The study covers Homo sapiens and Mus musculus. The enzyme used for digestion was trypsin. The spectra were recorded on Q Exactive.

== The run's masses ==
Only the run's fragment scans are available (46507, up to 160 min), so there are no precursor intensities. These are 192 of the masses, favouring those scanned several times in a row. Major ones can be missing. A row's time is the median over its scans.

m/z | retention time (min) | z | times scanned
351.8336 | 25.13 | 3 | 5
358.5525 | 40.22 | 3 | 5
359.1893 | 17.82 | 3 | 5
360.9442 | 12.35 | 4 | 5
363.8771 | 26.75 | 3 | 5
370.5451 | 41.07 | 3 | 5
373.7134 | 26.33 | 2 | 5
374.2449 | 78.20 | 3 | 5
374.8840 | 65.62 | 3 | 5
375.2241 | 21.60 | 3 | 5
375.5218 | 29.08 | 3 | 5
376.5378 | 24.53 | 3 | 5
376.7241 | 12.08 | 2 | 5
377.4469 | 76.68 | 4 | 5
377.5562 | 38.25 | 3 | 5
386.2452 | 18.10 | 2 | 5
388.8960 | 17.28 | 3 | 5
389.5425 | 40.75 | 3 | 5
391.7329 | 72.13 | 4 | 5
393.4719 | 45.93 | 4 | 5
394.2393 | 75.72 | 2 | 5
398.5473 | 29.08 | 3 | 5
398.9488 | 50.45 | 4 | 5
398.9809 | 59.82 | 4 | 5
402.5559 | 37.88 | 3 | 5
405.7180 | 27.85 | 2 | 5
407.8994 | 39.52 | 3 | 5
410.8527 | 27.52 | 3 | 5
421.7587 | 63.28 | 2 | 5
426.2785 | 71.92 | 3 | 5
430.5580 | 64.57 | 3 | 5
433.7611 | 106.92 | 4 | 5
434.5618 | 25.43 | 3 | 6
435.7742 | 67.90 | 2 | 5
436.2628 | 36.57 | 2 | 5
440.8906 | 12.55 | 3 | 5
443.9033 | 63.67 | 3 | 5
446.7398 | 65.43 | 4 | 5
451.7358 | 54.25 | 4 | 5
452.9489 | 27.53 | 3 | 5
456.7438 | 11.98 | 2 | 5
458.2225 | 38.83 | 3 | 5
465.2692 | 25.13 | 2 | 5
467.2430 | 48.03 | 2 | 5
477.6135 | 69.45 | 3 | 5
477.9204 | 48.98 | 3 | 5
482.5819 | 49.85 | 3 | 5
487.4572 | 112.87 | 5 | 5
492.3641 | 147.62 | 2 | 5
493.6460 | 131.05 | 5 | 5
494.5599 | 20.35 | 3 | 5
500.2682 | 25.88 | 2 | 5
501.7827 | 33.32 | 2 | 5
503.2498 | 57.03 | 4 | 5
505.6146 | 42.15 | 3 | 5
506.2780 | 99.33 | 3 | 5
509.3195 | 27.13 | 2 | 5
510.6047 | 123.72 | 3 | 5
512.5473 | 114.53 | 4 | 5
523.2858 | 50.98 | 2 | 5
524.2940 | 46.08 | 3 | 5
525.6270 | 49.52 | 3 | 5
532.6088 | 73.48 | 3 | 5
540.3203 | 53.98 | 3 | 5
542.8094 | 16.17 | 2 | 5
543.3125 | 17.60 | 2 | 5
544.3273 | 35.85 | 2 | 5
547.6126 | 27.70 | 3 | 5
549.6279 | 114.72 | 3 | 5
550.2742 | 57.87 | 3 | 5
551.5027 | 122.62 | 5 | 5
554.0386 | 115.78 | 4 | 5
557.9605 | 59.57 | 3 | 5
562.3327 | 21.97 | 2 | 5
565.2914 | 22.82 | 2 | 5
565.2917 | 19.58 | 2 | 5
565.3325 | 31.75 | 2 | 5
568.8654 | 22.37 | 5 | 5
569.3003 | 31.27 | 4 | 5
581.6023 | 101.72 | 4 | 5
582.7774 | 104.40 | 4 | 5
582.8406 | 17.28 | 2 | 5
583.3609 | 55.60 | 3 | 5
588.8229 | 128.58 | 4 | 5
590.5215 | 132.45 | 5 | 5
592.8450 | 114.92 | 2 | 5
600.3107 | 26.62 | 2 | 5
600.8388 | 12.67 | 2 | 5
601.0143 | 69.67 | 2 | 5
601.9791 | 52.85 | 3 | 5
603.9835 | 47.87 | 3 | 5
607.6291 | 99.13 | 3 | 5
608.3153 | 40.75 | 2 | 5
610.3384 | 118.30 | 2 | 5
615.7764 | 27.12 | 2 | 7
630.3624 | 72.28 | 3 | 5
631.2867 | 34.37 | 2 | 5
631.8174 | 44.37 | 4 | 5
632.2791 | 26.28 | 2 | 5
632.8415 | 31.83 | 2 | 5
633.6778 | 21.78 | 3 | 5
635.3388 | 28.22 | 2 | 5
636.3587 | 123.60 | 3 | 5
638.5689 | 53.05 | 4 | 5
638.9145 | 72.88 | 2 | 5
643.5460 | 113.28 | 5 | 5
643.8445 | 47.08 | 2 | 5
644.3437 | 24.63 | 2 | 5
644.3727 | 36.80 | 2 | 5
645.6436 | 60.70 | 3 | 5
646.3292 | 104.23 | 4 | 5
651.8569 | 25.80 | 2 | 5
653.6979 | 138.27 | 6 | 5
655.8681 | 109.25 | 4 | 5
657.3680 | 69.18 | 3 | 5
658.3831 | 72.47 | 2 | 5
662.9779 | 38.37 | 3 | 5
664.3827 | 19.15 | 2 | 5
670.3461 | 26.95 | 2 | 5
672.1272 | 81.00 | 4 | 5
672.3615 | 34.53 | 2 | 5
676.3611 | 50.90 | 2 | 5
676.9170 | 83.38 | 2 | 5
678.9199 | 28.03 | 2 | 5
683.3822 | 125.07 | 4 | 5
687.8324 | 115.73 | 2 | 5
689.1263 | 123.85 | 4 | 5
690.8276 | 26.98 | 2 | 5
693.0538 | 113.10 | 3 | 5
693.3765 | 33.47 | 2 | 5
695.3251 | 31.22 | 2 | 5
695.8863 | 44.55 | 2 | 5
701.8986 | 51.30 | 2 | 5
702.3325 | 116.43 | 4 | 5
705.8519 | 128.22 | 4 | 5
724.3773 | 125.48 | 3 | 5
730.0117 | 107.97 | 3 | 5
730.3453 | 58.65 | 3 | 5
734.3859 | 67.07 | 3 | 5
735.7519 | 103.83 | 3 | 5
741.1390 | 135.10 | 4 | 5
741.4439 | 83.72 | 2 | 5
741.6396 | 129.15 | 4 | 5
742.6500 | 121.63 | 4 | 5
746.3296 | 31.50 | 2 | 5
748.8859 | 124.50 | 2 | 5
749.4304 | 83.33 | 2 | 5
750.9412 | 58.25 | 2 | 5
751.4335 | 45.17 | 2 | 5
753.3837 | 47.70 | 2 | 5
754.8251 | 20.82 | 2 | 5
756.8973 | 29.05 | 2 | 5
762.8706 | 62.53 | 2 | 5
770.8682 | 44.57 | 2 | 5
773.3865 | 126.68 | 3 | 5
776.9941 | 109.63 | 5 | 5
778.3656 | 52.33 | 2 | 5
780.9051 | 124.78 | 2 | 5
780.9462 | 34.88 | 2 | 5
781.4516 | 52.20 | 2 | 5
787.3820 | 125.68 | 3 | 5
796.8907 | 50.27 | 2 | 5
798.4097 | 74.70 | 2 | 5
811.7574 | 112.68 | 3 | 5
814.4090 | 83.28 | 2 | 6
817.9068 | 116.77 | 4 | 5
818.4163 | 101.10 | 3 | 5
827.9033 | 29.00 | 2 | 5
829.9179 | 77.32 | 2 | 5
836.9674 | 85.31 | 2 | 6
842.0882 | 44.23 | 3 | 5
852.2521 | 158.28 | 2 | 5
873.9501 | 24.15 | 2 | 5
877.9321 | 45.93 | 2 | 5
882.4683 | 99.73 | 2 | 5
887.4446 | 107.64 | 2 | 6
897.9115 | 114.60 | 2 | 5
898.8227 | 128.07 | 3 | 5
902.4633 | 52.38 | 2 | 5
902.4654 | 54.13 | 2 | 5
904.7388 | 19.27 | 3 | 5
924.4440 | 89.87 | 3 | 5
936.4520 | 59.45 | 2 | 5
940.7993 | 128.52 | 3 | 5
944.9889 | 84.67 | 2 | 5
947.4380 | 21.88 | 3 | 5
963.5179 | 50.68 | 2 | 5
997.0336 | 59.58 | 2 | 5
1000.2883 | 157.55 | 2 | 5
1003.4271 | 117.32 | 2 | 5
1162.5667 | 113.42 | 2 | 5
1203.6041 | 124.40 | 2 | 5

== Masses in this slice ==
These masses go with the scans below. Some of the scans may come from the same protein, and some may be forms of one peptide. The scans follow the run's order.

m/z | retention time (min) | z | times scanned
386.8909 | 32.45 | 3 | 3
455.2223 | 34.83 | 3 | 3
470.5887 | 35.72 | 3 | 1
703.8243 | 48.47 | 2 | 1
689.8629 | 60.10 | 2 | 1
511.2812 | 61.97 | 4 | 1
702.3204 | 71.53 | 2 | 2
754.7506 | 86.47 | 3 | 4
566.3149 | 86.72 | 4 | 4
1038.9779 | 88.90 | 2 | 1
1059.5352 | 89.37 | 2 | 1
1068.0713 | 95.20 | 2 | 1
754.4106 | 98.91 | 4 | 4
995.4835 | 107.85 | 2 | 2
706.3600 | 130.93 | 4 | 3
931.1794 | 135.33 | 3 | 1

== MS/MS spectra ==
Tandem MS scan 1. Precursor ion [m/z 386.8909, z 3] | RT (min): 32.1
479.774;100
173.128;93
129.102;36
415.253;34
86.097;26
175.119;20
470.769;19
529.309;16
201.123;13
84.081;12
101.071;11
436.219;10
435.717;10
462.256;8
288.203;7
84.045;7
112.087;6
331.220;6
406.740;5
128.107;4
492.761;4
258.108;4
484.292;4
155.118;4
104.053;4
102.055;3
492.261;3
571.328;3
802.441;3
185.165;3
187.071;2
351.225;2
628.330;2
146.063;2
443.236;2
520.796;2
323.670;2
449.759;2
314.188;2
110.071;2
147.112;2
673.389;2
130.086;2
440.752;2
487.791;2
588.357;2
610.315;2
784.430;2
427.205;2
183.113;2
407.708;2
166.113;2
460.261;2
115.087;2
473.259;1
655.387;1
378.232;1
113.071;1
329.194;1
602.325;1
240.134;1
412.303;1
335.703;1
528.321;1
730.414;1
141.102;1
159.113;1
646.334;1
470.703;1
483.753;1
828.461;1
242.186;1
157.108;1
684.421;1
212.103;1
Fragment matches: 175.119 -> y1, 331.220 -> y2, 166.113 -> y2(2+), 460.261 -> y3, 588.357 -> y4, 351.225 -> y5(2+), 415.253 -> y7(2+), 479.774 -> y8(2+), 529.309 -> y9(2+), 201.123 -> b2, 157.108 -> y1-18, 443.236 -> y3-17, 571.328 -> y4-17, 684.421 -> y5-17, 378.232 -> y6-17(2+), 406.740 -> y7-17(2+), 470.769 -> y8-18(2+), 520.796 -> y9-17(2+), 183.113 -> b2-18, 173.128 -> a2, 187.071 -> internal-EG, 242.186 -> internal-LK, 258.108 -> internal-EGA, 84.045 -> imm E-18, 84.081 -> imm K-17, 86.097 -> imm L/I, 102.055 -> imm E, 112.087 -> imm R-17
Candidate peptides:
1. TVEGALKERR	0.99

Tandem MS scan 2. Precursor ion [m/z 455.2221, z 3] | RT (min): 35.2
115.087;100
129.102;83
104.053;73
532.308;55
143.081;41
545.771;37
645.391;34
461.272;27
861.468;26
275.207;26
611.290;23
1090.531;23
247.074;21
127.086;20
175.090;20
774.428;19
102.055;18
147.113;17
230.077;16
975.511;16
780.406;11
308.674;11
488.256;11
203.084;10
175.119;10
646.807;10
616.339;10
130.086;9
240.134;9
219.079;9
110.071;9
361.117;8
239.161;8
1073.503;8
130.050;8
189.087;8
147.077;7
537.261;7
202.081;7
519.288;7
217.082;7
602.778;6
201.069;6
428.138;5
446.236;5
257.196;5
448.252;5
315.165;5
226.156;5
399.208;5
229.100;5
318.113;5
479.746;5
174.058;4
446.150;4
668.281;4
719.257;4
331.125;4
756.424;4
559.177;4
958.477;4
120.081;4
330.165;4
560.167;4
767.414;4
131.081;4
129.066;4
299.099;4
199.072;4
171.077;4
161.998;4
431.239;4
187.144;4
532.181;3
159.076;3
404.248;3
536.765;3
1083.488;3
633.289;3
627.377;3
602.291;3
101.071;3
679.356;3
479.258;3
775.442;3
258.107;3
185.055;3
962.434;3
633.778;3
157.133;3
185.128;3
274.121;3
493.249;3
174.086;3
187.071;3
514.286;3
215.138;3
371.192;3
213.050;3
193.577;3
Fragment matches: 147.113 -> y1, 275.207 -> y2, 404.248 -> y3, 461.272 -> y4, 532.308 -> y5, 645.391 -> y6, 774.428 -> y7, 861.468 -> y8, 431.239 -> y8(2+), 975.511 -> y9, 488.256 -> y9(2+), 1090.531 -> y10, 545.771 -> y10(2+), 611.290 -> y11(2+), 646.807 -> y12(2+), 143.081 -> b2, 274.121 -> b3, 719.257 -> b7, 129.102 -> y1-18, 130.086 -> y1-17, 257.196 -> y2-18, 627.377 -> y6-18, 756.424 -> y7-18, 958.477 -> y9-17, 479.258 -> y9-18(2+), 479.746 -> y9-17(2+), 1073.503 -> y10-17, 536.765 -> y10-18(2+), 537.261 -> y10-17(2+), 602.291 -> y11-18(2+), 602.778 -> y11-17(2+), 115.087 -> a2, 101.071 -> internal-AG-28, 129.066 -> internal-AG, 157.133 -> internal-IA-28, 159.076 -> internal-GE-28, 174.086 -> internal-NS-28, 175.090 -> internal-AM-28, 185.128 -> internal-IA, 187.071 -> internal-GE, 189.087 -> internal-SE-28, 199.072 -> internal-SE-18, 202.081 -> internal-NS, 203.084 -> internal-AM, 217.082 -> internal-SE, 219.079 -> internal-MD-28, 230.077 -> internal-DN, 247.074 -> internal-MD, 258.107 -> internal-AGE, 315.165 -> internal-GEK, 318.113 -> internal-AMD, 330.165 -> internal-SEI, 331.125 -> internal-NSE, 361.117 -> internal-MDN, 371.192 -> internal-EIAG, 446.150 -> internal-DNSE, 102.055 -> imm E, 104.053 -> imm M
Candidate peptides:
1. AAMDNSEIAGEKK	0.99

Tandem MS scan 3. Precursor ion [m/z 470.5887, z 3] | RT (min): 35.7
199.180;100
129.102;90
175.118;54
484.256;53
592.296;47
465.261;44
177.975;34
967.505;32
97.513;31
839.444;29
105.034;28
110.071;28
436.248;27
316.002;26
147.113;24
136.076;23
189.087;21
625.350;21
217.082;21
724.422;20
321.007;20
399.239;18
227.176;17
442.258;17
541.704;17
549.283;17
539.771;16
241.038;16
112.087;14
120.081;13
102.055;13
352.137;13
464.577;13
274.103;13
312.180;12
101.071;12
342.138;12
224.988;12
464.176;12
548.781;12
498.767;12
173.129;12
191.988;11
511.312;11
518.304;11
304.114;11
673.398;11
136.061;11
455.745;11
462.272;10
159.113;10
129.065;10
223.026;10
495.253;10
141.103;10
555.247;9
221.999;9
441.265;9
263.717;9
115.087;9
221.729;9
Fragment matches: 175.118 -> y1, 312.180 -> y2, 511.312 -> y4, 625.350 -> y5, 724.422 -> y6, 839.444 -> y7, 455.745 -> y8(2+), 967.505 -> y9, 484.256 -> y9(2+), 548.781 -> y10(2+), 592.296 -> y11(2+), 227.176 -> b2, 539.771 -> y10-18(2+), 199.180 -> a2, 464.577 -> prec-18(3+), 274.103 -> internal-SEG, 102.055 -> imm E, 110.071 -> imm H, 112.087 -> imm R-17
Candidate peptides:
1. LLSEGADVNAKHR	0.75
2. LLSEGADVNARHK	0.25
The fragments do not clearly separate these candidates.

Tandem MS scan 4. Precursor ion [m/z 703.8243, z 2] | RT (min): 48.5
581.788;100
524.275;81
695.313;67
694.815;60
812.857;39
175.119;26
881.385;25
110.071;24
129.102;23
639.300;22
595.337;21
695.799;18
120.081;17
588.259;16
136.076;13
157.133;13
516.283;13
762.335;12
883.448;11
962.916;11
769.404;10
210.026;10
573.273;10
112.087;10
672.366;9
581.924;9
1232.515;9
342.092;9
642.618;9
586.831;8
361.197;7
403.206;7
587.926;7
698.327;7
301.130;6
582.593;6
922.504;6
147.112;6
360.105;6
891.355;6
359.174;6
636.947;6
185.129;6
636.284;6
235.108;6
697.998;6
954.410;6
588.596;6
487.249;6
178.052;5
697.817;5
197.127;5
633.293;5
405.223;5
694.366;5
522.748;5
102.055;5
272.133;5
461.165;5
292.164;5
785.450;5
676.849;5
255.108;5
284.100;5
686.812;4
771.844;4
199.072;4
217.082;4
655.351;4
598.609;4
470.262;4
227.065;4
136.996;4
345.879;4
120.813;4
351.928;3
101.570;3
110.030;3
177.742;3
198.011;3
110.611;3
Fragment matches: 175.119 -> y1, 403.206 -> y3, 516.283 -> y4, 524.275 -> y8(2+), 581.788 -> y9(2+), 639.300 -> y10(2+), 360.105 -> b3, 891.355 -> b7, 1232.515 -> b10, 272.133 -> y2-17, 655.351 -> y5-17, 769.404 -> y6-17, 883.448 -> y7-17, 573.273 -> y9-17(2+), 227.065 -> b2-18, 342.092 -> b3-18, 102.055 -> a1, 217.082 -> a2, 694.815 -> prec-18(2+), 695.313 -> prec-17(2+), 112.087 -> imm R-17, 120.081 -> imm F
Candidate peptides:
1. EDDFNNRLNNR	0.99

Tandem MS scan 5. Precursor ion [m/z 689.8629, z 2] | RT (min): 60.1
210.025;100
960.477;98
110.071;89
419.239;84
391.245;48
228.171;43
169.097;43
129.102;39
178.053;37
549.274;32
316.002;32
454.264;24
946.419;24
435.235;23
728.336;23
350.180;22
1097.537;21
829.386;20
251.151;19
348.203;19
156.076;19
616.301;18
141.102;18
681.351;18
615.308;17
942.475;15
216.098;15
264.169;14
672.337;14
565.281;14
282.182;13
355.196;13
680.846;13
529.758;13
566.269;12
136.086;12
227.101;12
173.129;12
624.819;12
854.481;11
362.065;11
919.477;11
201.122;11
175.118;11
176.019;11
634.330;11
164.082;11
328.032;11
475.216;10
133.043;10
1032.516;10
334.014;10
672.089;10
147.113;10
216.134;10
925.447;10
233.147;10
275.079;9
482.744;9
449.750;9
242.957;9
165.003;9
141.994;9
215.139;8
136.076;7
Fragment matches: 233.147 -> y2, 960.477 -> y8, 1097.537 -> y9, 549.274 -> y9(2+), 169.097 -> b2, 282.182 -> b3, 419.239 -> b4, 1032.516 -> b9, 215.139 -> y2-18, 942.475 -> y8-18, 264.169 -> b3-18, 854.481 -> b8-18, 565.281 -> b10-17(2+), 615.308 -> b11-18(2+), 141.102 -> a2, 391.245 -> a4, 680.846 -> prec-18(2+), 681.351 -> prec-17(2+), 348.203 -> internal-PLH, 355.196 -> internal-PEK, 454.264 -> internal-PEKV, 728.336 -> internal-PEKVC(cam)N, 110.071 -> imm H, 133.043 -> imm C(cam)
Candidate peptides:
1. APLHPEKVC(cam)NTI	0.90

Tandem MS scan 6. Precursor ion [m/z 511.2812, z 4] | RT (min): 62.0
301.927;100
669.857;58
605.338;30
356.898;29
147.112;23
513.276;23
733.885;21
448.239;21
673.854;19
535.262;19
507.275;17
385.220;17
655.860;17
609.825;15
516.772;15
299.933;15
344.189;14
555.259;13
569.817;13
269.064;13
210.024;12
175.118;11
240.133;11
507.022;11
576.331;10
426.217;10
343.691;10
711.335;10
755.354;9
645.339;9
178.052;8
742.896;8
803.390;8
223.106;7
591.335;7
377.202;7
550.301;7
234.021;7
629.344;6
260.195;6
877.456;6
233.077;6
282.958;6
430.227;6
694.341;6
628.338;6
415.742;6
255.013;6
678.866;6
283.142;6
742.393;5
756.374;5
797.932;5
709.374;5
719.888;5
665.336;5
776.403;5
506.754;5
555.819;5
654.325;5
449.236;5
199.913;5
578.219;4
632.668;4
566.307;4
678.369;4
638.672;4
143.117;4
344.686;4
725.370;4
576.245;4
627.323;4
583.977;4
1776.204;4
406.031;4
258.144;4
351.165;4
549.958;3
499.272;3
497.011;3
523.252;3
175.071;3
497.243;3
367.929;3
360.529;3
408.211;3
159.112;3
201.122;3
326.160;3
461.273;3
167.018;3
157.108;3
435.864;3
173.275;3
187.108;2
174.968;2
Fragment matches: 147.112 -> y1, 377.202 -> y3, 448.239 -> y4, 576.331 -> y5, 629.344 -> y16(3+), 385.220 -> b3, 513.276 -> b4, 569.817 -> b9(2+), 605.338 -> b10(2+), 669.857 -> b11(2+), 733.885 -> b12(2+), 797.932 -> b13(2+), 632.668 -> b16(3+), 258.144 -> y2-18, 430.227 -> y4-18, 343.691 -> y6-18(2+), 344.189 -> y6-17(2+), 408.211 -> y7-18(2+), 725.370 -> b12-17(2+), 507.022 -> prec-17(4+), 507.275 -> prec-17(4+) 13C
Candidate peptides:
1. RIDQLNRELAEQKATEK	0.99

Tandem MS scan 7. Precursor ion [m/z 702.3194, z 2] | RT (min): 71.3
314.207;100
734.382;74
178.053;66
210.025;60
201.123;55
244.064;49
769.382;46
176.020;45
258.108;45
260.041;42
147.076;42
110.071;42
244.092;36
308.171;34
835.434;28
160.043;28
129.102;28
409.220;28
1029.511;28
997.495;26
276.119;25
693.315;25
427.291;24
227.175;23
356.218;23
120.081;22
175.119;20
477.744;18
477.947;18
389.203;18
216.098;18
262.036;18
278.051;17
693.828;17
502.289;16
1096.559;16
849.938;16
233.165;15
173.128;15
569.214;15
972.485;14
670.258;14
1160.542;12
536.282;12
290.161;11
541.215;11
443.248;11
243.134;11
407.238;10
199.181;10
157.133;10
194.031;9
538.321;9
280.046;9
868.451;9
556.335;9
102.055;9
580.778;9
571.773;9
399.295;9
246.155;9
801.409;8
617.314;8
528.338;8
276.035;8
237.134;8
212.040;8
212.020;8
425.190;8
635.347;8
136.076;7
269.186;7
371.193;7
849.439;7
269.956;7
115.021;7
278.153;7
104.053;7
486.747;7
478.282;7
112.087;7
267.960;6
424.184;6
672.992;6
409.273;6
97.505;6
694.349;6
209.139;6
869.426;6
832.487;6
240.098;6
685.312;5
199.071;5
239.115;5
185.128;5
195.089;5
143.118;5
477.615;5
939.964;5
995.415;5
Fragment matches: 175.119 -> y1, 246.155 -> y2, 409.220 -> y3, 734.382 -> y6, 835.434 -> y7, 972.485 -> y8, 486.747 -> y8(2+), 1029.511 -> y9, 1160.542 -> y10, 580.778 -> y10(2+), 244.092 -> b2, 569.214 -> b5, 670.258 -> b6, 995.415 -> b9, 477.744 -> y8-18(2+), 571.773 -> y10-18(2+), 216.098 -> a2, 541.215 -> a5, 693.315 -> prec-18(2+), 102.055 -> imm E, 104.053 -> imm M, 110.071 -> imm H, 112.087 -> imm R-17, 136.076 -> imm Y
Candidate peptides:
1. NEMGHTPLDYAR	0.99

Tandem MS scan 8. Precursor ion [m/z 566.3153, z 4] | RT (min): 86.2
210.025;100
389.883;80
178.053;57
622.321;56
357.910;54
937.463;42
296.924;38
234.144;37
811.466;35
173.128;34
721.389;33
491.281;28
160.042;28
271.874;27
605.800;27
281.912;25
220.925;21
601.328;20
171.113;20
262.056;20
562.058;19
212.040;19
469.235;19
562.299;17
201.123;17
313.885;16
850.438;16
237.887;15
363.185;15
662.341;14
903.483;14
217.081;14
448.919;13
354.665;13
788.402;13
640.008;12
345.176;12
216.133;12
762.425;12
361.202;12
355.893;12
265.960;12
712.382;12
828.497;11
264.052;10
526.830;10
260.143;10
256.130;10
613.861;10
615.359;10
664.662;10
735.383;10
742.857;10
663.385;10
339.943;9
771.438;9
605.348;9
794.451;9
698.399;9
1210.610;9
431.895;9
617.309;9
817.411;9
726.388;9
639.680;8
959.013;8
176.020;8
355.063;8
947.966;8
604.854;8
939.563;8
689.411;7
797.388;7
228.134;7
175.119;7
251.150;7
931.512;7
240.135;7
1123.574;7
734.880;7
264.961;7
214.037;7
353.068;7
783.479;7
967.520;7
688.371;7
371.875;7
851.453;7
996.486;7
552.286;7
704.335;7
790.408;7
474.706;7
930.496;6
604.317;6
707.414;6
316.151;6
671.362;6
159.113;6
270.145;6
Fragment matches: 234.144 -> y2, 363.185 -> y3, 491.281 -> y4, 622.321 -> y5, 721.389 -> y6, 361.202 -> y6(2+), 850.438 -> y7, 937.463 -> y8, 469.235 -> y8(2+), 1123.574 -> y10, 1210.610 -> y11, 605.800 -> y11(2+), 662.341 -> y12(2+), 726.388 -> y13(2+), 903.483 -> y17(2+), 967.520 -> y18(2+), 216.133 -> b2, 601.328 -> b6, 811.466 -> b8, 939.563 -> b9, 526.830 -> b10(2+), 613.861 -> b12(2+), 663.385 -> b13(2+), 771.438 -> b15(2+), 345.176 -> y3-18, 604.317 -> y5-18, 851.453 -> y16-17(2+), 959.013 -> y18-17(2+), 794.451 -> b8-17, 604.854 -> b12-18(2+), 605.348 -> b12-17(2+), 698.399 -> b14-17(2+), 762.425 -> b15-18(2+), 562.058 -> prec-17(4+), 316.151 -> internal-VSE
Candidate peptides:
1. KSIQSGPLKISSVSEVMKESK	0.99

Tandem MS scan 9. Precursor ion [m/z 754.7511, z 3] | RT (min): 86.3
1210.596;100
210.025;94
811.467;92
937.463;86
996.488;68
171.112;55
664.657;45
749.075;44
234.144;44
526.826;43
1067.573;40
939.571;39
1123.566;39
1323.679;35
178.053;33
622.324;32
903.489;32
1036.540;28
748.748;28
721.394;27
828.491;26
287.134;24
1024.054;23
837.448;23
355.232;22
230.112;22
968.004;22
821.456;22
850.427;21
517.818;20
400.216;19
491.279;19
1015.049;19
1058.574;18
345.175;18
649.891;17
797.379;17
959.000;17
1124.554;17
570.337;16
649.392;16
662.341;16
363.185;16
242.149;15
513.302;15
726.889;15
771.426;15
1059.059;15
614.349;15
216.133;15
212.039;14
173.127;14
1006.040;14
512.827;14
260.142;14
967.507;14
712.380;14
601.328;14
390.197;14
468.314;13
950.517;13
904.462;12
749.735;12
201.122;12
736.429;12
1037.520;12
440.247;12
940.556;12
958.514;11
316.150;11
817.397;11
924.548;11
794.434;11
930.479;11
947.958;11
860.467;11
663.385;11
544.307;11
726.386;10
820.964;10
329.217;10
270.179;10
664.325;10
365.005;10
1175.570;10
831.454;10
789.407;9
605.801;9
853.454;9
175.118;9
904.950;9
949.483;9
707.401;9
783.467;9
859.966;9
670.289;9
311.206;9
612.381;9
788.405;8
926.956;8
Same neutral mass as scan 8, at another charge and at about the same time. Shared peaks include that scan's y8, y10, y11, y11(2+), y12(2+), y13(2+), y17(2+) and y18(2+).
Fragment matches: 234.144 -> y2, 363.185 -> y3, 491.279 -> y4, 622.324 -> y5, 721.394 -> y6, 850.427 -> y7, 937.463 -> y8, 1036.540 -> y9, 1123.566 -> y10, 1210.596 -> y11, 605.801 -> y11(2+), 1323.679 -> y12, 662.341 -> y12(2+), 726.386 -> y13(2+), 831.454 -> y15(2+), 859.966 -> y16(2+), 903.489 -> y17(2+), 967.507 -> y18(2+), 1024.054 -> y19(2+), 1067.573 -> y20(2+), 216.133 -> b2, 329.217 -> b3, 544.307 -> b5, 601.328 -> b6, 811.467 -> b8, 939.571 -> b9, 526.826 -> b10(2+), 570.337 -> b11(2+), 663.385 -> b13(2+), 771.426 -> b15(2+), 820.964 -> b16(2+), 950.517 -> b18(2+), 1015.049 -> b19(2+), 1058.574 -> b20(2+), 345.175 -> y3-18, 958.514 -> y18-18(2+), 959.000 -> y18-17(2+), 1059.059 -> y20-17(2+), 311.206 -> b3-18, 440.247 -> b4-17, 794.434 -> b8-17, 517.818 -> b10-18(2+), 1006.040 -> b19-18(2+), 783.467 -> a8, 748.748 -> prec-18(3+), 749.075 -> prec-17(3+), 173.127 -> internal-SI-28, 201.122 -> internal-SI, 242.149 -> internal-IQ, 260.142 -> internal-MK, 316.150 -> internal-VSE, 726.889 -> y13(2+) 13C, 860.467 -> y16(2+) 13C, 968.004 -> y18(2+) 13C
Candidate peptides:
1. KSIQSGPLKISSVSEVMKESK	0.99

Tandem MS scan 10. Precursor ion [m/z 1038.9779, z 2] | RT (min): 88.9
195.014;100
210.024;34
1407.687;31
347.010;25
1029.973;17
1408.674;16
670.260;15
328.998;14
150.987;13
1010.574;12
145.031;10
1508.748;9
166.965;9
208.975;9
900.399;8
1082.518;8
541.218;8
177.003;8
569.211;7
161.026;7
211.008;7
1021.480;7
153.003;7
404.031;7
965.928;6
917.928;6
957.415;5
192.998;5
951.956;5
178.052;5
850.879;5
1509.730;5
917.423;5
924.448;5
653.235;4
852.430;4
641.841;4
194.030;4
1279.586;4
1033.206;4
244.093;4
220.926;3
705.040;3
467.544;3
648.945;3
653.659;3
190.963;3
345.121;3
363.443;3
Compared with scan 7, this peptide measures about 673.32 Da heavier. Recurring here: that scan's b2, b5 and b6. Shifted by that mass, divided by the ion's charge: that scan's y3 to 1082.518 (y9 here), y6 to 1407.687 (y12 here), y7 to 1508.748 (y13 here), y10(2+) to 917.423 (y16(2+) here).
Fragment matches: 1082.518 -> y9, 1407.687 -> y12, 1508.748 -> y13, 917.423 -> y16(2+), 244.093 -> b2, 569.211 -> b5, 670.260 -> b6, 850.879 -> b15(2+), 900.399 -> b16(2+), 965.928 -> b17(2+), 653.235 -> b6-17, 957.415 -> b17-17(2+), 541.218 -> a5, 1029.973 -> prec-18(2+), 917.928 -> y16(2+) 13C
Candidate peptides:
1. NEMGHTPLDYAREGEVMK	0.90

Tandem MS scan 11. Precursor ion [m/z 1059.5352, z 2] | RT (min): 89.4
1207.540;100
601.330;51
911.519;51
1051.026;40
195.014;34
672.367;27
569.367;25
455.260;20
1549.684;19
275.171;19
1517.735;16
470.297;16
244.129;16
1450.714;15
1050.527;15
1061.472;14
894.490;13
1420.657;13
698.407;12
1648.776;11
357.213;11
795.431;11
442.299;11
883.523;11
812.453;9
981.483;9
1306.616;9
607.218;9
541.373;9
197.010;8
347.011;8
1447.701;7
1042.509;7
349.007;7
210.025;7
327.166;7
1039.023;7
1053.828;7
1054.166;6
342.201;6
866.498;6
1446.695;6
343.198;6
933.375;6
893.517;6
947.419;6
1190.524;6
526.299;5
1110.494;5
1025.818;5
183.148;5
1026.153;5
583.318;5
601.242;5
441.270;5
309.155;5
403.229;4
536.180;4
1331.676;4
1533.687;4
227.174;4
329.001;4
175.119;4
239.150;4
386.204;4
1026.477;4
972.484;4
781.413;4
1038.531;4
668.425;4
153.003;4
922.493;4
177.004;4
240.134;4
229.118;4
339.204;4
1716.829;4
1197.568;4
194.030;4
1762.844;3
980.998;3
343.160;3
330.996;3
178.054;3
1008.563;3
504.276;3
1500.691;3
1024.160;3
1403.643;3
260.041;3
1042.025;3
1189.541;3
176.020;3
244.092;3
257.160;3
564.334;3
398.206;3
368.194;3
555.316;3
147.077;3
Fragment matches: 147.077 -> y1, 275.171 -> y2, 403.229 -> y3, 504.276 -> y4, 601.330 -> y5, 672.367 -> y6, 947.419 -> y8, 1110.494 -> y9, 1207.540 -> y10, 1306.616 -> y11, 1420.657 -> y12, 1549.684 -> y13, 1648.776 -> y14, 244.129 -> b2, 357.213 -> b3, 470.297 -> b4, 569.367 -> b5, 698.407 -> b6, 812.453 -> b7, 911.519 -> b8, 1008.563 -> b9, 1331.676 -> b11, 1446.695 -> b12, 1517.735 -> b13, 257.160 -> y2-18, 386.204 -> y3-17, 583.318 -> y5-18, 1189.541 -> y10-18, 1190.524 -> y10-17, 1403.643 -> y12-17, 339.204 -> b3-18, 795.431 -> b7-17, 893.517 -> b8-18, 894.490 -> b8-17, 1500.691 -> b13-17, 442.299 -> a4, 541.373 -> a5, 883.523 -> a8, 1050.527 -> prec-18(2+), 1051.026 -> prec-17(2+), 227.174 -> internal-LL, 229.118 -> internal-DL, 244.092 -> internal-EN, 309.155 -> internal-PTQ-18, 327.166 -> internal-PTQ, 342.201 -> internal-DLL, 343.160 -> internal-VEN, 398.206 -> internal-APTQ, 441.270 -> internal-DLLV, 455.260 -> internal-PTQK, 536.180 -> internal-PYC(cam)D, 607.218 -> internal-PYC(cam)DA, 1447.701 -> b12 13C
Candidate peptides:
1. KDLLVENVPYC(cam)DAPTQKQ	0.99

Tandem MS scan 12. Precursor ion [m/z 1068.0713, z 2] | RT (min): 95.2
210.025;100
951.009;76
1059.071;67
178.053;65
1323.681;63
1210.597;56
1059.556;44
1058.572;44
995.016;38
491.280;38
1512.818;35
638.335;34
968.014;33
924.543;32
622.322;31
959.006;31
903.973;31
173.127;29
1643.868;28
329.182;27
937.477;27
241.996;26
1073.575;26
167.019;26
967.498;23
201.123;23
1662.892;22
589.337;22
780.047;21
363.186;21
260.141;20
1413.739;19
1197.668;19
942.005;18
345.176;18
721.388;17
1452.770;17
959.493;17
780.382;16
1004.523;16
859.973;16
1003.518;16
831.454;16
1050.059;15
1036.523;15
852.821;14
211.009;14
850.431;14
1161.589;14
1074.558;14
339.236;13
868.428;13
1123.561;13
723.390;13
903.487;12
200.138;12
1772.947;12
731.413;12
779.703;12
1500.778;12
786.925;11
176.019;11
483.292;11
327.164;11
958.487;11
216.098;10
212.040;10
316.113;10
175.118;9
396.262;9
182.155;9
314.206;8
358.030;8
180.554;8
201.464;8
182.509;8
Fragment matches: 363.186 -> y3, 491.280 -> y4, 622.322 -> y5, 721.388 -> y6, 850.431 -> y7, 937.477 -> y8, 1036.523 -> y9, 1123.561 -> y10, 1210.597 -> y11, 1323.681 -> y12, 831.454 -> y15(2+), 859.973 -> y16(2+), 903.487 -> y17(2+), 967.498 -> y18(2+), 201.123 -> b2, 329.182 -> b3, 924.543 -> b9, 1197.668 -> b12, 1413.739 -> b14, 1512.818 -> b15, 1643.868 -> b16, 951.009 -> b18(2+), 345.176 -> y3-18, 959.006 -> y18-17(2+), 942.005 -> b18-18(2+), 173.127 -> a2, 1058.572 -> prec-18(2+), 1059.071 -> prec-17(2+), 216.098 -> internal-QS, 260.141 -> internal-MK, 339.236 -> internal-PLK, 396.262 -> internal-GPLK
Candidate peptides:
1. SIQSGPLKISSVSEVMKESK selected as M+1	0.90

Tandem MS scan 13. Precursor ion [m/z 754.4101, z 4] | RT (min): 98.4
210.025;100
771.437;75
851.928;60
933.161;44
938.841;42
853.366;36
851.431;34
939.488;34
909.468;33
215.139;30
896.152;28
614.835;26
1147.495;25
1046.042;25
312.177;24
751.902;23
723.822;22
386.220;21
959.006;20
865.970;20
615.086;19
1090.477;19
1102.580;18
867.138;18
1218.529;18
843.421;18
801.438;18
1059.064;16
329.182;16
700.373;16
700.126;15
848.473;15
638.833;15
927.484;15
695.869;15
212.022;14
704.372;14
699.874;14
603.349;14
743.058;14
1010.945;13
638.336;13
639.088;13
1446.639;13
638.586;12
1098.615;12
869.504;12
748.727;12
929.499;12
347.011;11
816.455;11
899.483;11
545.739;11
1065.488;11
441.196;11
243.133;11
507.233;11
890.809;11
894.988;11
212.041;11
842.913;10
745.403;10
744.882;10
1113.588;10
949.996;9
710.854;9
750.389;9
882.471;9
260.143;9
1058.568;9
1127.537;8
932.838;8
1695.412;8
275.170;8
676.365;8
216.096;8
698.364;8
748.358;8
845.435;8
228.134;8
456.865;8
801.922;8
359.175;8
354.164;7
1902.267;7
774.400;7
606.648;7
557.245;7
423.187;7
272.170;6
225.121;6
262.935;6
Fragment matches: 275.170 -> y2, 603.349 -> y5, 771.437 -> y7, 386.220 -> y7(2+), 899.483 -> y8, 751.902 -> y13(2+), 801.438 -> y14(2+), 865.970 -> y15(2+), 909.468 -> y16(2+), 606.648 -> y16(3+), 959.006 -> y17(2+), 1046.042 -> y19(2+), 1102.580 -> y20(2+), 867.138 -> y24(3+), 896.152 -> y25(3+), 938.841 -> y26(3+), 329.182 -> b3, 1098.615 -> b11, 1058.568 -> b20(2+), 748.727 -> b21(3+), 882.471 -> y8-17, 949.996 -> y17-18(2+), 1113.588 -> b21-18(2+), 1059.064 -> b20(2+) 13C
Candidate peptides:
1. SIQSGPLKISSVSEVMKESKQPASQLQK	0.99

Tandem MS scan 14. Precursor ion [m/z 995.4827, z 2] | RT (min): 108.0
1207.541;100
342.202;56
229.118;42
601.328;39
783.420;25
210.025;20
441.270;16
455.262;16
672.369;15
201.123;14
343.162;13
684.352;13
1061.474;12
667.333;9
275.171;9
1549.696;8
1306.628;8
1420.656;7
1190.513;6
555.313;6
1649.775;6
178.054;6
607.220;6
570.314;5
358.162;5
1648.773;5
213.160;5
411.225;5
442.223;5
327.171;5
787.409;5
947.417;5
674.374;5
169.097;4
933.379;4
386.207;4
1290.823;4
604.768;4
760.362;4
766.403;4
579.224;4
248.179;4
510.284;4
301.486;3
Relative to scan 11, the neutral mass is about 128.10 Da lighter. The peaks in common include that scan's y5, y6, y8, y10, y11, y12, y13 and y14. Moved by the same mass: that scan's b4 to 342.202 (b3 here), b5 to 441.270 (b4 here), b6 to 570.314 (b5 here), b7 to 684.352 (b6 here), b8 to 783.420 (b7 here).
Fragment matches: 275.171 -> y2, 601.328 -> y5, 672.369 -> y6, 947.417 -> y8, 1207.541 -> y10, 1306.628 -> y11, 1420.656 -> y12, 1549.696 -> y13, 1648.773 -> y14, 229.118 -> b2, 342.202 -> b3, 441.270 -> b4, 570.314 -> b5, 684.352 -> b6, 783.420 -> b7, 386.207 -> y3-17, 1190.513 -> y10-17, 667.333 -> b6-17, 766.403 -> b7-17, 201.123 -> a2, 169.097 -> internal-AP, 213.160 -> internal-LV, 343.162 -> internal-VEN, 455.262 -> internal-PTQK, 607.220 -> internal-PYC(cam)DA, 1649.775 -> y14 13C
Candidate peptides:
1. DLLVENVPYC(cam)DAPTQKQ	0.99

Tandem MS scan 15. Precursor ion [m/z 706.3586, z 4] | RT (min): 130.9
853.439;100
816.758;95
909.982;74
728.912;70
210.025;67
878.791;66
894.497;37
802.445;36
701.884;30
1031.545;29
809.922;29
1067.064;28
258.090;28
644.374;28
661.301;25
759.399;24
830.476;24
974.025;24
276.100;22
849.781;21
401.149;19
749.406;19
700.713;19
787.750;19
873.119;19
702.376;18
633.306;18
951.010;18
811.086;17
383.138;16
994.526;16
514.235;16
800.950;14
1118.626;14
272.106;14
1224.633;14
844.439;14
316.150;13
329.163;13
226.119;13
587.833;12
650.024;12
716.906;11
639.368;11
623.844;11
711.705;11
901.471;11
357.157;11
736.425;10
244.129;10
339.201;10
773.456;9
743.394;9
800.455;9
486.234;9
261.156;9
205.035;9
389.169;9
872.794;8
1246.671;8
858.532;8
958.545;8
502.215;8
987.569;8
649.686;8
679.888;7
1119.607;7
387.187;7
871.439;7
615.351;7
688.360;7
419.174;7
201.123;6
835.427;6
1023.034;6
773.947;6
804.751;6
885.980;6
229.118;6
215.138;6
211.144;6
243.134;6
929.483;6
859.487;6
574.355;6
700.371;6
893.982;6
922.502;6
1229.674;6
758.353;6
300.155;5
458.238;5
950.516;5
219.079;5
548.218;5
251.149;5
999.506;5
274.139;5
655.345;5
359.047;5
Fragment matches: 587.833 -> y10(2+), 644.374 -> y11(2+), 701.884 -> y12(2+), 759.399 -> y13(2+), 809.922 -> y14(2+), 853.439 -> y15(2+), 909.982 -> y16(2+), 974.025 -> y17(2+), 649.686 -> y17(3+), 1031.545 -> y18(2+), 1067.064 -> y19(2+), 711.705 -> y19(3+), 749.406 -> y20(3+), 787.750 -> y21(3+), 1224.633 -> y22(2+), 816.758 -> y22(3+), 849.781 -> y23(3+), 878.791 -> y24(3+), 276.100 -> b3, 844.439 -> y15-18(2+), 901.471 -> y16-17(2+), 1023.034 -> y18-17(2+), 258.090 -> b3-18, 357.157 -> b4-18, 201.123 -> internal-LS, 219.079 -> internal-MS, 229.118 -> internal-DL, 244.129 -> internal-DK, 274.139 -> internal-SVS, 300.155 -> internal-DLA, 316.150 -> internal-SDL, 387.187 -> internal-SDLA, 389.169 -> internal-SVSD, 650.024 -> y17(3+) 13C
Candidate peptides:
1. GMSVSDLADKLSTDDLNSLIAHAHRR	0.99

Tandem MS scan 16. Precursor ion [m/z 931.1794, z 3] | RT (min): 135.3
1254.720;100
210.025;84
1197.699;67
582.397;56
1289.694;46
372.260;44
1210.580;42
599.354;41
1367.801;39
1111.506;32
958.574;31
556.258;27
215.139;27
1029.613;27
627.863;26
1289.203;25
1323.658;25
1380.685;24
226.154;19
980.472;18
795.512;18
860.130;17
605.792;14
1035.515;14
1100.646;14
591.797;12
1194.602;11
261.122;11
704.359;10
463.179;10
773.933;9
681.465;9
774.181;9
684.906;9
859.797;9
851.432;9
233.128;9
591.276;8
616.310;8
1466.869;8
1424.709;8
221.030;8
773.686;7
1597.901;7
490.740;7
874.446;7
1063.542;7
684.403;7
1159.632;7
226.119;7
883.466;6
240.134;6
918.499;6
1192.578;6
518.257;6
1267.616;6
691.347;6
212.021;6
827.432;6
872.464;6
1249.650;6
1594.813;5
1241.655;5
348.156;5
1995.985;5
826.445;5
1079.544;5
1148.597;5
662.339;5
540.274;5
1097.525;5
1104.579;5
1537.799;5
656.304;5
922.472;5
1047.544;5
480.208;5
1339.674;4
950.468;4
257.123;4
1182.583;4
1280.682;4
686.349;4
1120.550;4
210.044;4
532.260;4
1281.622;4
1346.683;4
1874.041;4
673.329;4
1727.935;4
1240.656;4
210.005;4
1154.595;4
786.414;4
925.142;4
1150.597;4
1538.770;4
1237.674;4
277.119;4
Fragment matches: 372.260 -> y3, 582.397 -> y5, 681.465 -> y6, 795.512 -> y7, 958.574 -> y8, 1029.613 -> y9, 1100.646 -> y10, 1197.699 -> y11, 599.354 -> y11(2+), 1254.720 -> y12, 627.863 -> y12(2+), 1367.801 -> y13, 684.403 -> y13(2+), 1466.869 -> y14, 1597.901 -> y15, 1874.041 -> y17, 1240.656 -> y22(2+), 1289.203 -> y23(2+), 859.797 -> y23(3+), 215.139 -> b2, 918.499 -> b8, 1194.602 -> b10, 1424.709 -> b12, 1537.799 -> b13, 1594.813 -> b14, 1280.682 -> y23-17(2+), 1047.544 -> b9-18, 226.119 -> internal-GPA, 226.154 -> internal-PK, 233.128 -> internal-PY-28, 240.134 -> internal-PAA, 261.122 -> internal-PY, 277.119 -> internal-FE, 348.156 -> internal-PYS, 463.179 -> internal-PYSD, 591.276 -> internal-PYSDK, 616.310 -> internal-PAAYNV, 704.359 -> internal-PYSDKL, 684.906 -> y13(2+) 13C, 860.130 -> y23(3+) 13C, 1289.694 -> y23(2+) 13C
Candidate peptides:
1. TIPYSDKLFEMVLGPAAYNVPLPKK	0.99

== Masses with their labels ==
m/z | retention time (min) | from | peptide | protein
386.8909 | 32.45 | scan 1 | TVEGALKERR | IMMT
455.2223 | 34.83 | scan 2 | AAMDNSEIAGEKK | IMMT
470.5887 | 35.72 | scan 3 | LLSEGADVNAKHR (uncertain) | CLPB, if the peptide is right
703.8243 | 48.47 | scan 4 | EDDFNNRLNNR | CLPB
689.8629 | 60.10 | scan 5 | APLHPEKVC(cam)NTI | CLPB
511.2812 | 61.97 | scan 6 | RIDQLNRELAEQKATEK | IMMT
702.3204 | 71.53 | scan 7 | NEMGHTPLDYAR | CLPB
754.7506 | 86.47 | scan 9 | KSIQSGPLKISSVSEVMKESK | IMMT
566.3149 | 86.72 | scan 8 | KSIQSGPLKISSVSEVMKESK | IMMT
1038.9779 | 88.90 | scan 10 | NEMGHTPLDYAREGEVMK | CLPB
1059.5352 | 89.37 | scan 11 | KDLLVENVPYC(cam)DAPTQKQ | LYRM7
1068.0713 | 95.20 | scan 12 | SIQSGPLKISSVSEVMKESK selected as M+1 | IMMT
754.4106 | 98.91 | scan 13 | SIQSGPLKISSVSEVMKESKQPASQLQK | IMMT
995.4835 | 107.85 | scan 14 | DLLVENVPYC(cam)DAPTQKQ | LYRM7
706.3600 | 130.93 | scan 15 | GMSVSDLADKLSTDDLNSLIAHAHRR | IMMT
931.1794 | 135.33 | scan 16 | TIPYSDKLFEMVLGPAAYNVPLPKK | IMMT

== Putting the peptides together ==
- Scans 1, 2, 6, 8, 9, 12, 13, 15 and 16: 8 peptides of MICOS complex subunit MIC60 (IMMT, Q16891). These scans cover residues 78-130, 258-270, 276-285 and 386-427 of its 758 residues.
- Scans 4, 5, 7 and 10: 4 peptides of Mitochondrial disaggregase (CLPB, Q9H078). These scans cover residues 251-261, 296-313 and 696-707 of its 707 residues. Scan 3 may belong here too.
- Scans 11 and 14: 2 peptides of Complex III assembly factor LYRM7 (LYRM7, Q5U5X0). These scans cover residues 87-104 of its 104 residues.